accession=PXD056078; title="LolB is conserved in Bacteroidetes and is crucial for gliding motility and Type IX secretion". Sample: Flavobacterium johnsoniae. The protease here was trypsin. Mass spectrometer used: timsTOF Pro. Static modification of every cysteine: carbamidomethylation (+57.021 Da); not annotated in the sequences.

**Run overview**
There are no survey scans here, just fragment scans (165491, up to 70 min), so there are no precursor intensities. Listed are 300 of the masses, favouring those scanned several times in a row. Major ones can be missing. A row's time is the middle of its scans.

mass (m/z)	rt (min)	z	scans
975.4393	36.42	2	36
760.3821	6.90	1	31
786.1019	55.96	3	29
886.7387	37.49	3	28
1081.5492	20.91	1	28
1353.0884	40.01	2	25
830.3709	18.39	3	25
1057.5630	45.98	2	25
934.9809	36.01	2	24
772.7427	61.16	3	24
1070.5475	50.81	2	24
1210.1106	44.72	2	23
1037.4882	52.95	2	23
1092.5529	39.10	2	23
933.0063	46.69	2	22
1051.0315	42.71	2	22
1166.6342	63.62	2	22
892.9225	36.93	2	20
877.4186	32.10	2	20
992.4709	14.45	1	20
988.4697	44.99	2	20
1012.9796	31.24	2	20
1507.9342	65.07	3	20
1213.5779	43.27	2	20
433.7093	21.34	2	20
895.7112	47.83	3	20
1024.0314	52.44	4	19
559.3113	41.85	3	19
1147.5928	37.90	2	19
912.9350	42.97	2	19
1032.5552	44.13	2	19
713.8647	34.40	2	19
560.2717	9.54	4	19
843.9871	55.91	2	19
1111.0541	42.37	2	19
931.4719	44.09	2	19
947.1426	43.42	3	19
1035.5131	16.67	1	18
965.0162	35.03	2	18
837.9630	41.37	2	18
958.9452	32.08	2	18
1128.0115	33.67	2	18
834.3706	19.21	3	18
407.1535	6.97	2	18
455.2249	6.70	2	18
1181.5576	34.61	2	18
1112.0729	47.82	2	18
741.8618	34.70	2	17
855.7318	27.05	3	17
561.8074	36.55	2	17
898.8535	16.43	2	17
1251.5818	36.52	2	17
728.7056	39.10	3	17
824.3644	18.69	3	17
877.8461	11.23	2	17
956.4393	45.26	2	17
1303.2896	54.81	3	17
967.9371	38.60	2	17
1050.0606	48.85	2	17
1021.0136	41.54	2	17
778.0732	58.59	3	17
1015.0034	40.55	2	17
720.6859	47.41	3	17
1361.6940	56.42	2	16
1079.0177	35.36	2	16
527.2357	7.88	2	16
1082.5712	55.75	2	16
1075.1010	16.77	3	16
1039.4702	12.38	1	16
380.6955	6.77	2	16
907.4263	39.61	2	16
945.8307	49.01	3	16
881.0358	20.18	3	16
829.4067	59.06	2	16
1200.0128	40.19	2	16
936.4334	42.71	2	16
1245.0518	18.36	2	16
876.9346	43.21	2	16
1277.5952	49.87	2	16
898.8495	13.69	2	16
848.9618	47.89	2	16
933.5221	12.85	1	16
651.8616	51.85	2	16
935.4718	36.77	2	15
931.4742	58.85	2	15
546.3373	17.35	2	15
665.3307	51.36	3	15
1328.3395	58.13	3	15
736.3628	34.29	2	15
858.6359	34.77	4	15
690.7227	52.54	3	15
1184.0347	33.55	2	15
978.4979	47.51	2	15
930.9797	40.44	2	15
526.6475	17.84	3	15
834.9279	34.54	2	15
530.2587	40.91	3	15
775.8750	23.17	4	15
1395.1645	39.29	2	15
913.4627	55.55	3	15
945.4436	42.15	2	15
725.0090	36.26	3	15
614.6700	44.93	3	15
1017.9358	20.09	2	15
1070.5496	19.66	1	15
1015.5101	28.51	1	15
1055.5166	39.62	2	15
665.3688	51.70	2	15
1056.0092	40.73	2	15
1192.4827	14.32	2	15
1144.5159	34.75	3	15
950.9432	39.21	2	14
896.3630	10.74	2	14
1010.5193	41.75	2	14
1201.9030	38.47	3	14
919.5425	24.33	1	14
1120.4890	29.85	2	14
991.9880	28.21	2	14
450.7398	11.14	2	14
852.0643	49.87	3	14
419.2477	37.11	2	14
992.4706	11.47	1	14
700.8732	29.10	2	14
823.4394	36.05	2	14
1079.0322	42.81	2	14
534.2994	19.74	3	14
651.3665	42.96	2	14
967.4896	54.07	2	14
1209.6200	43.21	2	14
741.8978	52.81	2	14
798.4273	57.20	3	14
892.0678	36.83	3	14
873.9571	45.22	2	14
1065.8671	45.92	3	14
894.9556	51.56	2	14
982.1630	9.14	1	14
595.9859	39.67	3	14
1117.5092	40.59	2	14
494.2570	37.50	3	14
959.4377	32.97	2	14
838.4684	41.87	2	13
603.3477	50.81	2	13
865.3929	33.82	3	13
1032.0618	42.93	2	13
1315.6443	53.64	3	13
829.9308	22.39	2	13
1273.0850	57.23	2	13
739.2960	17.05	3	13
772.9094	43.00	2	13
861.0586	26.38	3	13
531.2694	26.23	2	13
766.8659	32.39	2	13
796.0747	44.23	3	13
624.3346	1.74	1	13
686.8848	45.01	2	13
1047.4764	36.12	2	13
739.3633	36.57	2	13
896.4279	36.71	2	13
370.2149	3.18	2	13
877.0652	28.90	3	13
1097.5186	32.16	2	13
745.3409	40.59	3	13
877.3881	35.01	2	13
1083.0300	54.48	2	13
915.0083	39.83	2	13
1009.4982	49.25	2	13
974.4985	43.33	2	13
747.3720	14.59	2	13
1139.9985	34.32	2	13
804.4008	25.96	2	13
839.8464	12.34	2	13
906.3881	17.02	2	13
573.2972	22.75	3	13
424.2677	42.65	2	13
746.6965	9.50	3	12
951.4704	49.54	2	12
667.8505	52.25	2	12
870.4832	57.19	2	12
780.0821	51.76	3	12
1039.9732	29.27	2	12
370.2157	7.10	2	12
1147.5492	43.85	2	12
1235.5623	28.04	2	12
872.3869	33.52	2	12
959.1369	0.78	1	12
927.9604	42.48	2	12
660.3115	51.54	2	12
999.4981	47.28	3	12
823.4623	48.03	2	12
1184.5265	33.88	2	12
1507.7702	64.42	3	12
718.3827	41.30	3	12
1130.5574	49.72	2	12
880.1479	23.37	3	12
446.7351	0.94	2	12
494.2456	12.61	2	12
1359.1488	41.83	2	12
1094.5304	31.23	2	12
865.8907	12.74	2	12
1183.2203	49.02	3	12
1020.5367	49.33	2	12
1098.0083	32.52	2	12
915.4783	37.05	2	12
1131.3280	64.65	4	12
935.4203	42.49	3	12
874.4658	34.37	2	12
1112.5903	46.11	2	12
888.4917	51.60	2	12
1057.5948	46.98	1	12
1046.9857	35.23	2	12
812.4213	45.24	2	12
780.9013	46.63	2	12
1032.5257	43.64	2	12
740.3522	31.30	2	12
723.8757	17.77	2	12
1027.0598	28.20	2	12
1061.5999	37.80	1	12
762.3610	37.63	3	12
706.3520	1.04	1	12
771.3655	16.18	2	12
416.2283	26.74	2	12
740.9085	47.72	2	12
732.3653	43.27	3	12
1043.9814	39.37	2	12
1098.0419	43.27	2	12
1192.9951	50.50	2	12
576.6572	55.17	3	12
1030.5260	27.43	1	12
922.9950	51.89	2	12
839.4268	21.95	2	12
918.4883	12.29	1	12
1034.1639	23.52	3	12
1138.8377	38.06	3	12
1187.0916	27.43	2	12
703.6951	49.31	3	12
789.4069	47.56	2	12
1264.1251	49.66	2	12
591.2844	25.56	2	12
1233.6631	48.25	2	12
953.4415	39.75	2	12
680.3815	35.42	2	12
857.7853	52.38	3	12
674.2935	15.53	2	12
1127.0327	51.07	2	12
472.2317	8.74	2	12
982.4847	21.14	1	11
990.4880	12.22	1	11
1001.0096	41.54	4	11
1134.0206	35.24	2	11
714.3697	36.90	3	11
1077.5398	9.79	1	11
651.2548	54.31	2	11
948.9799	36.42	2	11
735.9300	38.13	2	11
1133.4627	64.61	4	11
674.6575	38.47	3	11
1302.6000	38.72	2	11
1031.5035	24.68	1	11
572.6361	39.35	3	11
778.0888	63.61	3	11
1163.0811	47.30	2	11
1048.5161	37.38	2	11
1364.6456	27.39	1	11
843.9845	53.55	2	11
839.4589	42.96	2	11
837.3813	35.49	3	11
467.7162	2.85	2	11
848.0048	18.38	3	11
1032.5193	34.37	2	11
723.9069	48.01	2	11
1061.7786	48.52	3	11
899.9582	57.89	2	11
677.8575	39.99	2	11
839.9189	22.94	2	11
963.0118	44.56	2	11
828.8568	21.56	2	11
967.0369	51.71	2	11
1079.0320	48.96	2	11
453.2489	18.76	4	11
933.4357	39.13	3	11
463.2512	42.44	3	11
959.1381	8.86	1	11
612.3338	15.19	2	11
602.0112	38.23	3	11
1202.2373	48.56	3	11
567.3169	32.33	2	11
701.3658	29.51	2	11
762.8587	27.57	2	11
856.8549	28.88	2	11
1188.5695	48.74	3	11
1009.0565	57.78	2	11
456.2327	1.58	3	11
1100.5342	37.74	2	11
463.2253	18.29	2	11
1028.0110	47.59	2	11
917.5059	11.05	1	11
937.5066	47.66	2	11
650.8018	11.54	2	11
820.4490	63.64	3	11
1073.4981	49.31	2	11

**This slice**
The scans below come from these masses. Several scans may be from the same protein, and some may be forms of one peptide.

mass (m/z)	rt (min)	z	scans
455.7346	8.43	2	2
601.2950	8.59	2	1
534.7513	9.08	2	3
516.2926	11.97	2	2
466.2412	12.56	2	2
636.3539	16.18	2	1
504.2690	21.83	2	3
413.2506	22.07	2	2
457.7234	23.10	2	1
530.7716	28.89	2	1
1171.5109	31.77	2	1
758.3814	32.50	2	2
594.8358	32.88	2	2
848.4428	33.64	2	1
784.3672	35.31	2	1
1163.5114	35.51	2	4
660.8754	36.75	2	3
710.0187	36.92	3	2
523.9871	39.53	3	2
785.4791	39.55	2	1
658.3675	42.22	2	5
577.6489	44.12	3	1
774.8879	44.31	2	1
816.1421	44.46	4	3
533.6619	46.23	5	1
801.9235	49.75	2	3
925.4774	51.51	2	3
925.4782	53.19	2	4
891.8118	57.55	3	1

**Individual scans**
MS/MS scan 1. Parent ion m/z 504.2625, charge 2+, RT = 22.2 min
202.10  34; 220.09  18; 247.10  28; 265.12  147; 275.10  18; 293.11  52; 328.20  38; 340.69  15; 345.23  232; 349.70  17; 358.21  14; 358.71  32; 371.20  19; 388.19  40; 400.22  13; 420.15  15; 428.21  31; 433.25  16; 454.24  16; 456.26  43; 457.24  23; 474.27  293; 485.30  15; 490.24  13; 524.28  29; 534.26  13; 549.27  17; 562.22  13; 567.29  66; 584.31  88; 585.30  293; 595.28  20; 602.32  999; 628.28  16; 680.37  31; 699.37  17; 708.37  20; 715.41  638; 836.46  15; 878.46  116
Peaks accounted for: y5 at 602.32 | y6 at 715.41 | y4 at 474.27 | y5-NH3 at 585.30 | y3 at 345.23 | a2 at 265.12 | y7 at 878.46 | y5-H2O at 584.31 | b2 at 293.11 | y4-H2O at 456.26 | b3-H2O at 388.19 | y3-NH3 at 328.20 | internal IQEG at 428.21 | y4-NH3 at 457.24 | internal IQE at 371.20 | b2-H2O at 275.10 | y6-NH3^2 at 349.70 | y6^2 at 358.21 | b4 at 534.26
Putative peptide: EYIQEGLR
Estimated probability: 0.99

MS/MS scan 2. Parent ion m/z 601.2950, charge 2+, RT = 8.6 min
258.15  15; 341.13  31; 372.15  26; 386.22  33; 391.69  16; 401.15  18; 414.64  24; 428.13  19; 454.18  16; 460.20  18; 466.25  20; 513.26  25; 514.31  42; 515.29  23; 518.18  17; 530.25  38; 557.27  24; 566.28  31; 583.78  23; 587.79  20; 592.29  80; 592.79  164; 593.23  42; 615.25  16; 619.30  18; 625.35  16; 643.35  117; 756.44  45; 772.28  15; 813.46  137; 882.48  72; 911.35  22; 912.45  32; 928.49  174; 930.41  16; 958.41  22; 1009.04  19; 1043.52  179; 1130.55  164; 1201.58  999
Peaks accounted for: p at 1201.58 | y9 at 1043.52 | y8 at 928.49 | p-NH3^2 at 592.79 | y10 at 1130.55 | y7 at 813.46 | y5 at 643.35 | p-H2O^2 at 592.29 | y6 at 756.44 | y4 at 514.31 | y3 at 386.22 | y9-H2O^2 at 513.26 | y10-NH3^2 at 557.27 | y5-H2O at 625.35 | b9 at 930.41 | internal EK at 258.15
Putative peptide: ASDN(deam)GIEKNPR
Estimated probability: 0.99

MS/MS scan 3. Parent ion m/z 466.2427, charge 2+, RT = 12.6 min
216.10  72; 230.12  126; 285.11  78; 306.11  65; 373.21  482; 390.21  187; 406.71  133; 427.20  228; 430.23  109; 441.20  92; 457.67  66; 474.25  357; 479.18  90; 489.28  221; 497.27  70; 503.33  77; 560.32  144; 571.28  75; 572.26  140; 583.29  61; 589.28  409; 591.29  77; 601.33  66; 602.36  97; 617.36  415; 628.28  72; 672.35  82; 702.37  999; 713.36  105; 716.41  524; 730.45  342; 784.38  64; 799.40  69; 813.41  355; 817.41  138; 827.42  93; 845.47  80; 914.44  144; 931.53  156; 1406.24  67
Peaks accounted for: y6 at 702.37 | y3 at 373.21 | y5 at 589.28 | y4 at 474.25 | y7-NH3 at 813.41 | y5-NH3 at 572.26 | y7-H2O^2 at 406.71 | b2 at 230.12 | b4-NH3 at 441.20 | y5-H2O at 571.28
Putative peptide: TQIDTPEK
Estimated probability: 0.99

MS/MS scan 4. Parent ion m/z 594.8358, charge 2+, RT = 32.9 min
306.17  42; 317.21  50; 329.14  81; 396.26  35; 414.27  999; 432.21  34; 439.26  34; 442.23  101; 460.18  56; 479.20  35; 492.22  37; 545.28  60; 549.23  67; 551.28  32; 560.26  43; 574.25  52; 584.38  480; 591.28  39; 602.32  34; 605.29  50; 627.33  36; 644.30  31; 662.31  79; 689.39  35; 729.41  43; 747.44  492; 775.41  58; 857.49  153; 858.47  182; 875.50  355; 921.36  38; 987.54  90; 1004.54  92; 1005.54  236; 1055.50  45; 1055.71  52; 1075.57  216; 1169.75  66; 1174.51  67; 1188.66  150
Peaks accounted for: y4 at 414.27 | y7 at 747.44 | y6 at 584.38 | y8 at 875.50 | y10 at 1075.57 | y8-NH3 at 858.47 | p at 1188.66 | b4 at 442.23 | y9 at 1004.54 | internal AEQ at 329.14 | b6 at 662.31 | b7 at 775.41 | b5 at 605.29 | y3 at 317.21 | b6-H2O at 644.30
Putative peptide: IAEQYGIPLGK
Estimated probability: 0.99

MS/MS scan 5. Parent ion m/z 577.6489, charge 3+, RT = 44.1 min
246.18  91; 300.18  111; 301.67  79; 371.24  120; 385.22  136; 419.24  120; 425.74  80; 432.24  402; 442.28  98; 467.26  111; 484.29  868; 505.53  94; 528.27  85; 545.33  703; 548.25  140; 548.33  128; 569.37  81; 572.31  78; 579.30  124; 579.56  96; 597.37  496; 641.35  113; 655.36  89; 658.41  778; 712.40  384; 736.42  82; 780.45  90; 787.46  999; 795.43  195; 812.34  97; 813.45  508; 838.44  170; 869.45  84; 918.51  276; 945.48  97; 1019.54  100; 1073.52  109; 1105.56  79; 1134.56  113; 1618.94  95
Peaks accounted for: y7 at 787.46 | b5 at 484.29 | y6 at 658.41 | y5 at 545.33 | b8 at 813.45 | b6 at 597.37 | y4 at 432.24 | b7 at 712.40 | y8 at 918.51 | b8-H2O at 795.43 | b4 at 385.22 | y10 at 1134.56 | b12-H2O^2 at 641.35 | b5-NH3 at 467.26 | b10 at 1073.52 | y9 at 1019.54 | y2 at 246.18 | b10-H2O^2 at 528.27
Putative peptide: KAANVIDTMELIGEVK
Estimated probability: 0.99

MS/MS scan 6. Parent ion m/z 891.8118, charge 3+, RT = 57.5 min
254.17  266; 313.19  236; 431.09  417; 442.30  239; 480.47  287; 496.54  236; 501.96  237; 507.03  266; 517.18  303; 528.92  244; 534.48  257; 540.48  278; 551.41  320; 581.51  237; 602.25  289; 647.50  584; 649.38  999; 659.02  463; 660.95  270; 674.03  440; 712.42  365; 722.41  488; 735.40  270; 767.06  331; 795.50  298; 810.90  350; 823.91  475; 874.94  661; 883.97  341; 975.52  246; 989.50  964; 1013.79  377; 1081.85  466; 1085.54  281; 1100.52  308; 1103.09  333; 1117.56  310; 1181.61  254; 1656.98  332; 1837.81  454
Peaks accounted for: y5 at 649.38 | y8 at 989.50 | b7 at 712.42 | y9 at 1117.56 | y9-NH3 at 1100.52
Putative peptide: TAAILLETIQGGAGFIQPENNFLQK
Estimated probability: 0.60
Other contenders: something else [0.40]

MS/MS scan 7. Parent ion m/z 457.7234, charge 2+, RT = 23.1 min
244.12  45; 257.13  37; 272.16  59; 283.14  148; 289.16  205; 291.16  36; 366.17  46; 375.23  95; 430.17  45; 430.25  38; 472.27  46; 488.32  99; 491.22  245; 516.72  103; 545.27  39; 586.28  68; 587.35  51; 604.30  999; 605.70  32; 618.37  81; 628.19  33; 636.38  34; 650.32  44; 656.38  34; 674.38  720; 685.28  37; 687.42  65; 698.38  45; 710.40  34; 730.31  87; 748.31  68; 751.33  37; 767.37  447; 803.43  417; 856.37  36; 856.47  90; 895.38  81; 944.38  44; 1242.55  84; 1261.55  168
Peaks accounted for: y5 at 604.30 | y6 at 767.37 | y4 at 491.22 | y2 at 289.16 | a2 at 283.14
Putative peptide: FYLSDNR
Estimated probability: 0.98

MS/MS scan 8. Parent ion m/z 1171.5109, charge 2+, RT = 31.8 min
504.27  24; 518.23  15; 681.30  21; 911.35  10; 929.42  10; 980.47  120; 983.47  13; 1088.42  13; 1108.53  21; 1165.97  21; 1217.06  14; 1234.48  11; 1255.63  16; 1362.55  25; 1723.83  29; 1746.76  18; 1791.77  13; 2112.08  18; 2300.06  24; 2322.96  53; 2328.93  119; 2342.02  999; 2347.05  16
Peaks accounted for: p at 2342.02 | y8 at 980.47 | b12 at 1362.55 | y4 at 504.27 | y9 at 1108.53 | b6-H2O at 681.30 | b5-H2O at 518.23 | b11 at 1234.48
Putative peptide: VTM(ox)STYSDGEFQPSYEESIR
Estimated probability: 0.60
Other contenders: something else [0.40]

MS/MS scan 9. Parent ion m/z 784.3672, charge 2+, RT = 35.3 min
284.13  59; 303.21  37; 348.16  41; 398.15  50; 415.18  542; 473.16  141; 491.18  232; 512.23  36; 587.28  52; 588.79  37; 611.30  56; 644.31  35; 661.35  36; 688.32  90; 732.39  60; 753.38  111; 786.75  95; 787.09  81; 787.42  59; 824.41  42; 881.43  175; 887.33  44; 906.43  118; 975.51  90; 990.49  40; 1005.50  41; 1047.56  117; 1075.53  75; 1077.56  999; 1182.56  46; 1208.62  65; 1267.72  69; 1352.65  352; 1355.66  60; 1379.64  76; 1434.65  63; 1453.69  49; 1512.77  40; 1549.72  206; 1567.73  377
Peaks accounted for: y11 at 1077.56 | p at 1567.73 | b6 at 491.18 | y9 at 881.43 | b6-H2O at 473.16 | y7 at 753.38 | y15 at 1379.64 | y12 at 1208.62 | y8 at 824.41
Putative peptide: GMGGGMPVGAFTASAEK
Estimated probability: 0.90

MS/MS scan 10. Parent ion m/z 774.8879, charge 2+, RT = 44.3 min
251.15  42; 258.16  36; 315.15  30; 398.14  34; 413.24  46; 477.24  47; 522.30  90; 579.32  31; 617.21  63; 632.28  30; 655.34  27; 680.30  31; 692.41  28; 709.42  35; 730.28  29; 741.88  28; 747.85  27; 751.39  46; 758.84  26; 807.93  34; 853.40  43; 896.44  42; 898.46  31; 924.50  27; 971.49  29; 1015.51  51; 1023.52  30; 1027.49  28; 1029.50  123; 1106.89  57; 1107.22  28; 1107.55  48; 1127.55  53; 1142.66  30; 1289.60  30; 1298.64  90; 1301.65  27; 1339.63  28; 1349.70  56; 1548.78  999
Peaks accounted for: p at 1548.78 | b5 at 522.30 | y11 at 1298.64 | y7 at 896.44 | b2 at 251.15 | y8 at 1027.49
Putative peptide: HITAVMPYFGWAR
Estimated probability: 0.90

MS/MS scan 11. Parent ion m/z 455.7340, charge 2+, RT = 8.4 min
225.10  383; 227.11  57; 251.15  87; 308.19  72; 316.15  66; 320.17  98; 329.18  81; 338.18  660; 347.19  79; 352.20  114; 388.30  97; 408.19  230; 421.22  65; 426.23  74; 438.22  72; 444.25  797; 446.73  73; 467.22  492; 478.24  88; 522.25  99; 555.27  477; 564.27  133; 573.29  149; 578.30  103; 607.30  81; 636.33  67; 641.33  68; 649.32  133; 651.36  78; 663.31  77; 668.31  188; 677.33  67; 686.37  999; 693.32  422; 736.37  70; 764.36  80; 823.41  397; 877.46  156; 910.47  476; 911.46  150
Peaks accounted for: y6 at 686.37 | y4 at 444.25 | b3 at 338.18 | b4 at 467.22 | y5-H2O at 555.27 | b6 at 693.32 | y5 at 573.29 | b5 at 564.27 | b3-H2O at 320.17 | internal HL at 251.15 | y3-H2O at 329.18 | b7 at 764.36 | y3 at 347.19 | y4-H2O at 426.23 | p-H2O^2 at 446.73
Putative peptide: SHLEPEAK
Estimated probability: 0.99

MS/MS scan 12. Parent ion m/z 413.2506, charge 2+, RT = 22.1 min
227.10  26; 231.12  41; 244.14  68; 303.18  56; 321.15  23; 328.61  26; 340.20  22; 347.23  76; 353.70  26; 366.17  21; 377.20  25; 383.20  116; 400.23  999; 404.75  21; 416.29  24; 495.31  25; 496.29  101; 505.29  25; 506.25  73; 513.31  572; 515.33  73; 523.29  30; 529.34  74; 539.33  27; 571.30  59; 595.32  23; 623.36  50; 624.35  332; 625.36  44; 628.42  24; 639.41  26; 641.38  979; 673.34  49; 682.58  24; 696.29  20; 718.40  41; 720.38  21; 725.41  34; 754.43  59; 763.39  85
Peaks accounted for: y3 at 400.23 | y5 at 641.38 | y4 at 513.31 | y5-NH3 at 624.35 | y3-NH3 at 383.20 | y4-NH3 at 496.29 | y2 at 303.18 | y4-H2O at 495.31
Putative peptide: ALQIPQR
Estimated probability: 0.99

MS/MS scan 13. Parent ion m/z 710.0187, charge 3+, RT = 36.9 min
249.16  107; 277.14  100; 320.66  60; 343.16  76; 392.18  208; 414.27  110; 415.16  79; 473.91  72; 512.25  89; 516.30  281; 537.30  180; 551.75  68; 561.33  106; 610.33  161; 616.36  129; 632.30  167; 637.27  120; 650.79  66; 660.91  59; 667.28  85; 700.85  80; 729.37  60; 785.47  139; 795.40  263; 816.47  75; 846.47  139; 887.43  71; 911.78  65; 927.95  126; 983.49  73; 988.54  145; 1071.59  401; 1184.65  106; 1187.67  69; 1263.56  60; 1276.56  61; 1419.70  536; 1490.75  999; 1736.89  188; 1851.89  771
Peaks accounted for: y14 at 1490.75 | y17 at 1851.89 | y13 at 1419.70 | y15^2 at 795.40 | b3 at 392.18 | y16 at 1736.89 | y11^2 at 632.30 | a2 at 249.16
Putative peptide: YLDFVAGVSACTLGHQHPR
Estimated probability: 0.90

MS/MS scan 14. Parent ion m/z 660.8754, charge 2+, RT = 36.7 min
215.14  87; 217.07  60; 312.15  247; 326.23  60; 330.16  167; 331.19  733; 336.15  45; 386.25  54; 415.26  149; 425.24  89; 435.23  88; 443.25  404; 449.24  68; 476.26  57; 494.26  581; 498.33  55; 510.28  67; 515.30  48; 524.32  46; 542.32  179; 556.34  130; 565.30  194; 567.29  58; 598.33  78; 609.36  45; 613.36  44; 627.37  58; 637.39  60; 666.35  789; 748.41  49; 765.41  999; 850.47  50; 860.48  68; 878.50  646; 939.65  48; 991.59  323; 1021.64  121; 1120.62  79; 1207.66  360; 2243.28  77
Peaks accounted for: y7 at 765.41 | y6 at 666.35 | y3 at 331.19 | y8 at 878.50 | y4 at 494.26 | b4 at 443.25 | y11 at 1207.66 | y9 at 991.59 | b3-H2O at 312.15 | y5 at 565.30 | b3 at 330.16 | a4 at 415.26 | b5 at 556.34 | b4-H2O at 425.24 | y10 at 1120.62 | y8-H2O at 860.48 | b6-H2O at 637.39 | y4-H2O at 476.26
Putative peptide: ISELLVTAYPSK
Estimated probability: 0.99

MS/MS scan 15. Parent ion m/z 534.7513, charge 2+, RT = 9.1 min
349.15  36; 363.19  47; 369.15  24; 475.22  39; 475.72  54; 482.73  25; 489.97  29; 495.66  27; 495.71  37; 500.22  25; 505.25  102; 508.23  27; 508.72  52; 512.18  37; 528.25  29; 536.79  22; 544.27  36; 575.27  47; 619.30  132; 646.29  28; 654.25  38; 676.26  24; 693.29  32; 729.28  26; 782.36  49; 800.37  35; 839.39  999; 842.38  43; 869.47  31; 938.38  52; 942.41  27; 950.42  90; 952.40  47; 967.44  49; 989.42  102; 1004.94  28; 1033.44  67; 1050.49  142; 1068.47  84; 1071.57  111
Peaks accounted for: y8 at 839.39 | y6 at 619.30 | y5 at 505.25 | y9-NH3 at 950.42 | y9 at 967.44 | y7 at 782.36 | y3 at 363.19 | y9-H2O^2 at 475.22 | internal QGY at 349.15
Putative peptide: TQGYNAATDK
Estimated probability: 0.99

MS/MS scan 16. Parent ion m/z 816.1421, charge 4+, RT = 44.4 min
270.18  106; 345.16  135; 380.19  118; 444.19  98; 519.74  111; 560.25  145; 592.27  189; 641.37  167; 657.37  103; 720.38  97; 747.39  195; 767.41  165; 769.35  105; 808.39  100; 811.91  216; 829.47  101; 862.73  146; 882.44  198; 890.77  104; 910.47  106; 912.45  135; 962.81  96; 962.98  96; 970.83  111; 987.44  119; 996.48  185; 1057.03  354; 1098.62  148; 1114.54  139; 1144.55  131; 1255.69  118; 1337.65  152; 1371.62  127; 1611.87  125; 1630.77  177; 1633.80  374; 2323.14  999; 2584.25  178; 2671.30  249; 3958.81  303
Peaks accounted for: y21 at 2323.14 | y7 at 882.44 | b5 at 592.27 | b3-H2O at 345.16 | b25-NH3^2 at 1371.62 | y24^3 at 890.77 | y17^2 at 962.98
Putative peptide: YQAQTSPYPLGMEVSHAVGSYIYDTNNKK
Estimated probability: 0.60
Other contenders: something else [0.40]

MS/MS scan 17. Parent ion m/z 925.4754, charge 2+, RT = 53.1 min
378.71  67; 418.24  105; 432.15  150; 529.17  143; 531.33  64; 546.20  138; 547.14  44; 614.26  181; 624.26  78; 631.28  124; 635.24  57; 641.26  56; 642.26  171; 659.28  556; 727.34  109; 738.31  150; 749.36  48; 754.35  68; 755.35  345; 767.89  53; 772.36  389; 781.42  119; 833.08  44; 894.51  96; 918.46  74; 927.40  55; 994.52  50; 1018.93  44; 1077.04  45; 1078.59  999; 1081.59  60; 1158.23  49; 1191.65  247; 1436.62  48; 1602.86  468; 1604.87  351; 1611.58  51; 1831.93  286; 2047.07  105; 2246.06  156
Peaks accounted for: y9 at 1078.59 | b7 at 772.36 | b7-H2O at 754.35
Putative peptide: YGIATHEILFKSNNDK
Estimated probability: 0.60
Other contenders: something else [0.40]

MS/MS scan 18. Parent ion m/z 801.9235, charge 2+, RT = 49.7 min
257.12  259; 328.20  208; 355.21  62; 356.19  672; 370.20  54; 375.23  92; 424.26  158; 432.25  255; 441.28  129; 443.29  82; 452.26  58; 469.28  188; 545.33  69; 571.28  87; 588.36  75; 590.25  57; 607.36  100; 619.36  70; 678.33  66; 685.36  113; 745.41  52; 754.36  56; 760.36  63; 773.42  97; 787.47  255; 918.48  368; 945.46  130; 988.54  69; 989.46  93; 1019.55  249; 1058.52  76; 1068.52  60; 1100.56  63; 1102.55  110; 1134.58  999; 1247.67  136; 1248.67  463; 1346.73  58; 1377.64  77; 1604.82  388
Against scan 5, the neutral mass is about 128.09 Da lighter. Shared peaks include that scan's y4, y5, y7, y9 and y10. Moved by the same mass: that scan's b4 to 257.12 (b3 here), b5 to 356.19 (b4 here), b6 to 469.28 (b5 here), b8 to 685.36 (b7 here).
Peaks accounted for: y10 at 1134.58 | b4 at 356.19 | b3 at 257.12 | y4 at 432.25 | y7 at 787.47 | y9 at 1019.55 | a4 at 328.20 | b5 at 469.28 | y11 at 1247.67 | a5 at 441.28 | b7 at 685.36 | y3 at 375.23 | b10 at 1058.52 | y5 at 545.33 | y12 at 1346.73 | b5-NH3 at 452.26
Putative peptide: AANVIDTMELIGEVK
Estimated probability: 0.99

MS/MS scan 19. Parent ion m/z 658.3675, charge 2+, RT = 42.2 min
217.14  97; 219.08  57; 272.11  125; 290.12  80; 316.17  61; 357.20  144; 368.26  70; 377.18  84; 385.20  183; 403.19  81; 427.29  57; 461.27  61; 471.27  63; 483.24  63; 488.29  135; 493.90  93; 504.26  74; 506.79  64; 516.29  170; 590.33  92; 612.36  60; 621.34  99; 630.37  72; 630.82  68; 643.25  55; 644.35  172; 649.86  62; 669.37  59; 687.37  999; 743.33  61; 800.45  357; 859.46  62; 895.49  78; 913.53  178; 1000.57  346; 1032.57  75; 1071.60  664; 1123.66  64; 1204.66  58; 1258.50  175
Peaks accounted for: y6 at 687.37 | y10 at 1071.60 | y7 at 800.45 | y9 at 1000.57 | y8 at 913.53 | b5 at 516.29 | a5 at 488.29 | a2 at 217.14 | b4 at 403.19 | p-NH3^2 at 649.86 | b3 at 316.17 | y4 at 461.27 | y6-H2O at 669.37
Putative peptide: LMASLLPESLNK
Estimated probability: 0.99

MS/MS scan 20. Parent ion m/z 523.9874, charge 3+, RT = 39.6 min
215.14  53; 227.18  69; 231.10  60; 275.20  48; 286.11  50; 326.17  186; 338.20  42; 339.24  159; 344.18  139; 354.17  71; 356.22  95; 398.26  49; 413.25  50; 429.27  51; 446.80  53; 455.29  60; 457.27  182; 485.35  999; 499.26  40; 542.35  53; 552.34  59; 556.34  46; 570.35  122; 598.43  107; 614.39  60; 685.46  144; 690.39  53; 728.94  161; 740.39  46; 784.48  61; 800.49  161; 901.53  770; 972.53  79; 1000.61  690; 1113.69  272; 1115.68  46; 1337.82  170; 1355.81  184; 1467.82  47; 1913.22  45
Peaks accounted for: y4 at 485.35 | y8 at 901.53 | y9 at 1000.61 | y10 at 1113.69 | b3-H2O at 326.17 | y12 at 1355.81 | b4 at 457.27 | y12-H2O at 1337.82 | y13^2 at 728.94 | y7 at 800.49 | internal PLK at 339.24 | y6 at 685.46 | b3 at 344.18 | b5 at 570.35 | y5 at 598.43 | b9 at 972.53 | internal TE at 231.10 | internal ELIV at 455.29 | b5-H2O at 552.34 | b2 at 215.14 | a4 at 429.27 | y2 at 275.20
Putative peptide: LTELIVTDSIPLKK
Estimated probability: 0.99

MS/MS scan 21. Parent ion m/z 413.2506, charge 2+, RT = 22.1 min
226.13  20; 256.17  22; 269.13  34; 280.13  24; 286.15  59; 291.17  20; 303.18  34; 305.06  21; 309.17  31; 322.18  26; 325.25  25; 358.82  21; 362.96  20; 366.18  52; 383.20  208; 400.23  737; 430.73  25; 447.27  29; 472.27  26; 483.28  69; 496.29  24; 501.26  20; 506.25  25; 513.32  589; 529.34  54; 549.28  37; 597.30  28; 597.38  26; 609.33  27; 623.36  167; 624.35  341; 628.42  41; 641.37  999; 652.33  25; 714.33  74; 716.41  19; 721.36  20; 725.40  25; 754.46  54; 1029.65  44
The same precursor as scan 12 and at about the same time. Shared peaks include that scan's y2, y3, y4 and y5.
Peaks accounted for: y5 at 641.37 | y3 at 400.23 | y4 at 513.32 | y5-NH3 at 624.35 | y3-NH3 at 383.20 | y2-NH3 at 286.15 | y6 at 754.46 | y2 at 303.18 | y4-NH3 at 496.29
Putative peptide: ALQIPQR
Estimated probability: 0.99

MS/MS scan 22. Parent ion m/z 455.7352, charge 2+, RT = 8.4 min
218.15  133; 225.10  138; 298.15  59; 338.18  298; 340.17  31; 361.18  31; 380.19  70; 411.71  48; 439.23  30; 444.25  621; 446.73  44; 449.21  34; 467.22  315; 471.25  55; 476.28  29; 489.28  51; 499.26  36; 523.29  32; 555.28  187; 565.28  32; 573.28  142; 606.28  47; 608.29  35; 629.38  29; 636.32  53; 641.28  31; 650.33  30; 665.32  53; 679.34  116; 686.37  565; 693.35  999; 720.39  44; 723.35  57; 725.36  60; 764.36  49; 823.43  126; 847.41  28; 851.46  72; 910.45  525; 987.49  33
Same precursor as scan 11 and at about the same time. Shared peaks include that scan's b3, b4, b7, y4, y5 and y6.
Peaks accounted for: y4 at 444.25 | y6 at 686.37 | b4 at 467.22 | b3 at 338.18 | y5-H2O at 555.28 | y5 at 573.28 | b2 at 225.10 | y2 at 218.15 | y7 at 823.43 | internal HLE at 380.19 | b7 at 764.36 | p-H2O^2 at 446.73 | b4-H2O at 449.21 | a4 at 439.23
Putative peptide: SHLEPEAK
Estimated probability: 0.99

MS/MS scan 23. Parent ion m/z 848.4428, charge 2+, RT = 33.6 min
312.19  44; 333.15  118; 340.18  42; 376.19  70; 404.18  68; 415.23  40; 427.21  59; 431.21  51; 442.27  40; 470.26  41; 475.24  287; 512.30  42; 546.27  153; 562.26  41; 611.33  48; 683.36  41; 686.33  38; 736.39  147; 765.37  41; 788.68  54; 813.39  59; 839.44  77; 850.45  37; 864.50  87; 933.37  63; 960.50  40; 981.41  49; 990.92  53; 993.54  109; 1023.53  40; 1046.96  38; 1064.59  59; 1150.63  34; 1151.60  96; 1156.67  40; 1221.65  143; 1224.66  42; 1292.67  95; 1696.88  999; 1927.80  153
Peaks accounted for: b6 at 546.27 | y6 at 736.39 | y11 at 1221.65 | b3 at 333.15 | y12 at 1292.67 | y7 at 864.50 | p-H2O^2 at 839.44 | y11^2 at 611.33 | internal SAQK at 415.23 | b10 at 960.50 | b8-H2O at 686.33 | y10 at 1150.63
Putative peptide: AFNAAASAQKPLEYSK
Estimated probability: 0.90

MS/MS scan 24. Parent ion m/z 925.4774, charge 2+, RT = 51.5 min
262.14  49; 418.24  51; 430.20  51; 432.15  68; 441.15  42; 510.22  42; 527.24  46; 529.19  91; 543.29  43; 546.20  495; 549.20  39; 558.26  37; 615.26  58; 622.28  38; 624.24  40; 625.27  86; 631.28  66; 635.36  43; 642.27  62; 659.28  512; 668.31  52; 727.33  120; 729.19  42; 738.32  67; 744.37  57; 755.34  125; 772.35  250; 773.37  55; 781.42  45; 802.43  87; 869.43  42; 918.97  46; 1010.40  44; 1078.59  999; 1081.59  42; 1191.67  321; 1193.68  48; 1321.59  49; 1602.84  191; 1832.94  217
Peaks accounted for: y9 at 1078.59 | b7 at 772.35 | a7 at 744.37 | y2 at 262.14
Putative peptide: YGIATHEILFKSNNDK
Estimated probability: 0.60
Other contenders: something else [0.40]

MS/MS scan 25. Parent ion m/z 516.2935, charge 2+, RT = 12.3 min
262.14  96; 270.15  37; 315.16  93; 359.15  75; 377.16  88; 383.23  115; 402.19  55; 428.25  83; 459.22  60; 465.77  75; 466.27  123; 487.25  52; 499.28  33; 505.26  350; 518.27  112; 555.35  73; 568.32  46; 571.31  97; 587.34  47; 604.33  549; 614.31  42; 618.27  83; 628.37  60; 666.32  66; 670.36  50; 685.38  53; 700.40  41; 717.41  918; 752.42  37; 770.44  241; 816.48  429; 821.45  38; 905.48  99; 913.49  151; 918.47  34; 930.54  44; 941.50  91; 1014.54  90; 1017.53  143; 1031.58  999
Peaks accounted for: p at 1031.58 | y6 at 717.41 | y5 at 604.33 | y7 at 816.48 | y4 at 505.26 | b7 at 770.44 | y8-NH3 at 913.49 | y2 at 262.14 | b3 at 315.16 | y3 at 377.16 | b4 at 428.25 | y3-H2O at 359.15 | y8^2 at 465.77 | y4-H2O at 487.25 | y8 at 930.54 | y6-NH3 at 700.40 | b7-H2O at 752.42
Putative peptide: TNVLVKDDK
Estimated probability: 0.99

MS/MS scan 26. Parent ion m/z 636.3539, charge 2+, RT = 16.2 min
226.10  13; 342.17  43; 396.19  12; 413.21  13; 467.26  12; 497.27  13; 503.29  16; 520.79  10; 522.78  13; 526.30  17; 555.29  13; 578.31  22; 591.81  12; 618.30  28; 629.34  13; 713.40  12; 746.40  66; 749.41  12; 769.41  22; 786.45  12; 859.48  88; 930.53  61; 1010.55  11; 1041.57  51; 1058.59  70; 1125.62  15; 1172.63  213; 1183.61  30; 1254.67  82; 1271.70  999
Peaks accounted for: y10 at 1172.63 | y7 at 859.48 | y9 at 1058.59 | y6 at 746.40 | y8 at 930.53 | y9-NH3 at 1041.57 | b3 at 342.17 | y5 at 618.30 | y10-NH3^2 at 578.31 | b7 at 769.41 | b5 at 526.30 | y4 at 503.29 | b4 at 413.21 | b9-NH3^2 at 497.27 | b4-NH3 at 396.19 | b9 at 1010.55 | y9-H2O^2 at 520.79
Putative peptide: VNQAIKDQLDK
Estimated probability: 0.99

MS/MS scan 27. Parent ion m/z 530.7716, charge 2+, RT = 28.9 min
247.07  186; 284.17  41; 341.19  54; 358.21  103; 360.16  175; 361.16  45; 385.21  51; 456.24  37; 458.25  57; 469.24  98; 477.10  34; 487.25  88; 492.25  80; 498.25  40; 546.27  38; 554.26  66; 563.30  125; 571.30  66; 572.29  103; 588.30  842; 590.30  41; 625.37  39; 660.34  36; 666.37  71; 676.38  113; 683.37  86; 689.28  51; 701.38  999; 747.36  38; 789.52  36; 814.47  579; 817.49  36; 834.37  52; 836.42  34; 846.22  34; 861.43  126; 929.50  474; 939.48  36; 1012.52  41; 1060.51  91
Peaks accounted for: y6 at 701.38 | y5 at 588.30 | y7 at 814.47 | y8 at 929.50 | b2 at 247.07 | b3 at 360.16 | y3 at 358.21 | y4-H2O at 469.24 | y4 at 487.25 | y6-H2O at 683.37 | y3-NH3 at 341.19 | y8-H2O^2 at 456.24
Putative peptide: MDLLTENPK
Estimated probability: 0.99

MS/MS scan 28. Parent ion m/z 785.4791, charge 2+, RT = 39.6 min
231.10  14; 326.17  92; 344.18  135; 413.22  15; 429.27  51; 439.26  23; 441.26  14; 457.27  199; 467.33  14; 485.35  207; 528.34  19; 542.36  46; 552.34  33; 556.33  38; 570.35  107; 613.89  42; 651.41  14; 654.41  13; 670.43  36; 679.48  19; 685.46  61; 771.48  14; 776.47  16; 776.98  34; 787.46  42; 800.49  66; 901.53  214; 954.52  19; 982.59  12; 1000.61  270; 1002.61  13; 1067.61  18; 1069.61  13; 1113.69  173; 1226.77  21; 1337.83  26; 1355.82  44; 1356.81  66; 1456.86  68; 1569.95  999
The same neutral mass as scan 20, in a different charge state and at about the same time. The peaks in common include scan 20's b5, y4, y6, y7, y8, y9, y10 and y12.
Peaks accounted for: p at 1569.95 | y9 at 1000.61 | y8 at 901.53 | y4 at 485.35 | b4 at 457.27 | y10 at 1113.69 | b3 at 344.18 | b5 at 570.35 | y13 at 1456.86 | y12+i at 1356.81 | y7 at 800.49 | y6 at 685.46 | a4 at 429.27 | a5 at 542.36 | y12 at 1355.82 | y11^2 at 613.89 | b5-H2O at 552.34 | b4-H2O at 439.26 | y11 at 1226.77 | b9-H2O at 954.52 | p-H2O^2 at 776.47 | b6-H2O at 651.41 | y4-H2O at 467.33 | y9-H2O at 982.59
Putative peptide: LTELIVTDSIPLKK
Estimated probability: 0.99

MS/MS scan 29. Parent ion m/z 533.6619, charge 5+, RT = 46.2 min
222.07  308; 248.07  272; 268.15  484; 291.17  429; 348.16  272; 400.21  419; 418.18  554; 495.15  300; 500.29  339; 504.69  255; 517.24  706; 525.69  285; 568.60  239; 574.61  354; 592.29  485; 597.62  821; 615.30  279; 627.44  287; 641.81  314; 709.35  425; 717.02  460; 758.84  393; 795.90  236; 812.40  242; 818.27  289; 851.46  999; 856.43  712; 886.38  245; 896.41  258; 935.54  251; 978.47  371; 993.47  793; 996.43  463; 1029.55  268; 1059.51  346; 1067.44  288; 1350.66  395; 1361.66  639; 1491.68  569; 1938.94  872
Peaks accounted for: y16^3 at 597.62 | y9 at 993.47 | y8 at 856.43 | b5 at 517.24 | y13 at 1491.68 | internal VSCA at 418.18 | y3 at 291.17
Putative peptide: VVSCAPLFAEVMHMVHHNNSISGK
Estimated probability: 0.90

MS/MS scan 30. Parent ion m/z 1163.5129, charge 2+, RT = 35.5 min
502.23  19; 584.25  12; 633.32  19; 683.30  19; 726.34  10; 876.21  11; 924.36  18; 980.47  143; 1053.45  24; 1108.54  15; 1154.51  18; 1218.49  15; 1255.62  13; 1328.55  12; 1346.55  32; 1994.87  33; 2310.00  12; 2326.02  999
Peaks accounted for: p at 2326.02 | y8 at 980.47 | y17 at 1994.87 | b12 at 1346.55 | b5-H2O at 502.23 | b6 at 683.30 | y5 at 633.32 | p-H2O^2 at 1154.51 | b9-H2O at 924.36 | b11 at 1218.49 | y9 at 1108.54 | b12-H2O at 1328.55
Putative peptide: VTMSTYSDGEFQPSYEESIR
Estimated probability: 0.90

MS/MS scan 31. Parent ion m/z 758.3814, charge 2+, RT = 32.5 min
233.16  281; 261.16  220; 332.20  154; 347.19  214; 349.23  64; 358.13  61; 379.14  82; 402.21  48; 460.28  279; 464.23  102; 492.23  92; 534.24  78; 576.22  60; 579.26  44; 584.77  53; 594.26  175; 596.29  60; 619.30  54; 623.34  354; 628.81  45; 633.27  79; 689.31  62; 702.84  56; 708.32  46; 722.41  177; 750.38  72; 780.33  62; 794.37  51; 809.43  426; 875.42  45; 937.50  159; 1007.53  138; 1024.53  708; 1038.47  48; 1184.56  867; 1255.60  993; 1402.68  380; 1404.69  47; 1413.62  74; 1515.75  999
Peaks accounted for: p at 1515.75 | y11 at 1255.60 | y10 at 1184.56 | y9 at 1024.53 | y7 at 809.43 | y12 at 1402.68 | y5 at 623.34 | a2 at 233.16 | y4 at 460.28 | b2 at 261.16 | y3 at 347.19 | y6 at 722.41 | y8 at 937.50 | b3 at 332.20 | a4 at 464.23 | b4 at 492.23 | internal FAC at 379.14 | b6-H2O at 689.31 | y11-H2O^2 at 619.30 | b9-H2O at 1038.47 | b8-H2O at 875.42 | b5 at 579.26
Putative peptide: IFACSQSVYLAEK
Estimated probability: 0.99

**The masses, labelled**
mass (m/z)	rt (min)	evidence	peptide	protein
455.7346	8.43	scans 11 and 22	SHLEPEAK	ribose-phosphate diphosphokinase (A0A1M6Q1E4)
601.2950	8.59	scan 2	ASDN(deam)GIEKNPR	RagB/SusD domain protein (A5FFU9)
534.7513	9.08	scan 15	TQGYNAATDK	RagB/SusD domain protein (A5FFU9)
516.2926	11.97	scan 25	TNVLVKDDK	RagB/SusD domain protein (A5FFU9)
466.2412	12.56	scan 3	TQIDTPEK	RagB/SusD domain protein (A5FFU9)
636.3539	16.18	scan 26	VNQAIKDQLDK	Acetylornithine/succinyldiaminopimelate/putrescine aminotransferase (A0A1M5PEA2)
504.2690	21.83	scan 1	EYIQEGLR	RagB/SusD domain protein (A5FFU9)
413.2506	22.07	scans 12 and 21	ALQIPQR	RagB/SusD domain protein (A5FFU9)
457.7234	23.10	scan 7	FYLSDNR	RagB/SusD domain protein (A5FFU9)
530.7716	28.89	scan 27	MDLLTENPK	Acetylornithine/succinyldiaminopimelate/putrescine aminotransferase (A0A1M5PEA2)
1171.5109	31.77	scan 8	VTM(ox)STYSDGEFQPSYEESIR (uncertain)	ribose-phosphate diphosphokinase (A0A1M6Q1E4), if the peptide is right
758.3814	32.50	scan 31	IFACSQSVYLAEK	ribose-phosphate diphosphokinase (A0A1M6Q1E4)
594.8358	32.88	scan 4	IAEQYGIPLGK	ribose-phosphate diphosphokinase (A0A1M6Q1E4)
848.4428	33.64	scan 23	AFNAAASAQKPLEYSK	RagB/SusD domain protein (A5FFU9)
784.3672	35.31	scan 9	GMGGGMPVGAFTASAEK	Acetylornithine/succinyldiaminopimelate/putrescine aminotransferase (A0A1M5PEA2)
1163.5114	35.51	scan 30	VTMSTYSDGEFQPSYEESIR	ribose-phosphate diphosphokinase (A0A1M6Q1E4)
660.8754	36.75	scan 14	ISELLVTAYPSK	RagB/SusD domain protein (A5FFU9)
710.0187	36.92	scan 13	YLDFVAGVSACTLGHQHPR	Acetylornithine/succinyldiaminopimelate/putrescine aminotransferase (A0A1M5PEA2)
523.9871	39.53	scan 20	LTELIVTDSIPLKK	ribose-phosphate diphosphokinase (A0A1M6Q1E4)
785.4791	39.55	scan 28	LTELIVTDSIPLKK	ribose-phosphate diphosphokinase (A0A1M6Q1E4)
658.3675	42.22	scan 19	LMASLLPESLNK	Acetylornithine/succinyldiaminopimelate/putrescine aminotransferase (A0A1M5PEA2)
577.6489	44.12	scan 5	KAANVIDTMELIGEVK	ribose-phosphate diphosphokinase (A0A1M6Q1E4)
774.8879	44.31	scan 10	HITAVMPYFGWAR	ribose-phosphate diphosphokinase (A0A1M6Q1E4)
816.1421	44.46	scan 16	YQAQTSPYPLGMEVSHAVGSYIYDTNNKK (uncertain)	Acetylornithine/succinyldiaminopimelate/putrescine aminotransferase (A0A1M5PEA2), if the peptide is right
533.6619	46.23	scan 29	VVSCAPLFAEVMHMVHHNNSISGK	ribose-phosphate diphosphokinase (A0A1M6Q1E4)
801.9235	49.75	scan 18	AANVIDTMELIGEVK	ribose-phosphate diphosphokinase (A0A1M6Q1E4)
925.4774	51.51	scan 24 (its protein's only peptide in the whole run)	YGIATHEILFKSNNDK (uncertain)	histidine kinase (A0A1M5VMH5), if the peptide is right (rests on one peptide)
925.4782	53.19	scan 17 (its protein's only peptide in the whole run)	YGIATHEILFKSNNDK (uncertain)	histidine kinase (A0A1M5VMH5), if the peptide is right (rests on one peptide)
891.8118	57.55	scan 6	TAAILLETIQGGAGFIQPENNFLQK (uncertain)	Acetylornithine/succinyldiaminopimelate/putrescine aminotransferase (A0A1M5PEA2), if the peptide is right

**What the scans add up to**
- Scans 1, 2, 3, 7, 12, 14, 15, 21, 23 and 25: 9 peptides of RagB/SusD domain protein (Fjoh_2893, A5FFU9). These scans cover residues 31-50, 248-263, 287-293, 383-392, 433-440, 464-472 and 475-492 of its 492 residues.
- Scans 4, 5, 10, 11, 18, 20, 22, 28, 29, 30 and 31: 9 peptides of ribose-phosphate diphosphokinase (SAMN05444388_101815, A0A1M6Q1E4). These scans cover residues 2-53, 87-99, 198-213, 267-280 and 287-310 of its 313 residues. Scan 8 may belong here too.
- Scans 9, 13, 19, 26 and 27: 5 peptides of Acetylornithine/succinyldiaminopimelate/putrescine aminotransferase (SAMN05444388_105339, A0A1M5PEA2). These scans cover residues 37-66, 87-98 and 246-271 of its 397 residues. Scans 6 and 16 may belong here too.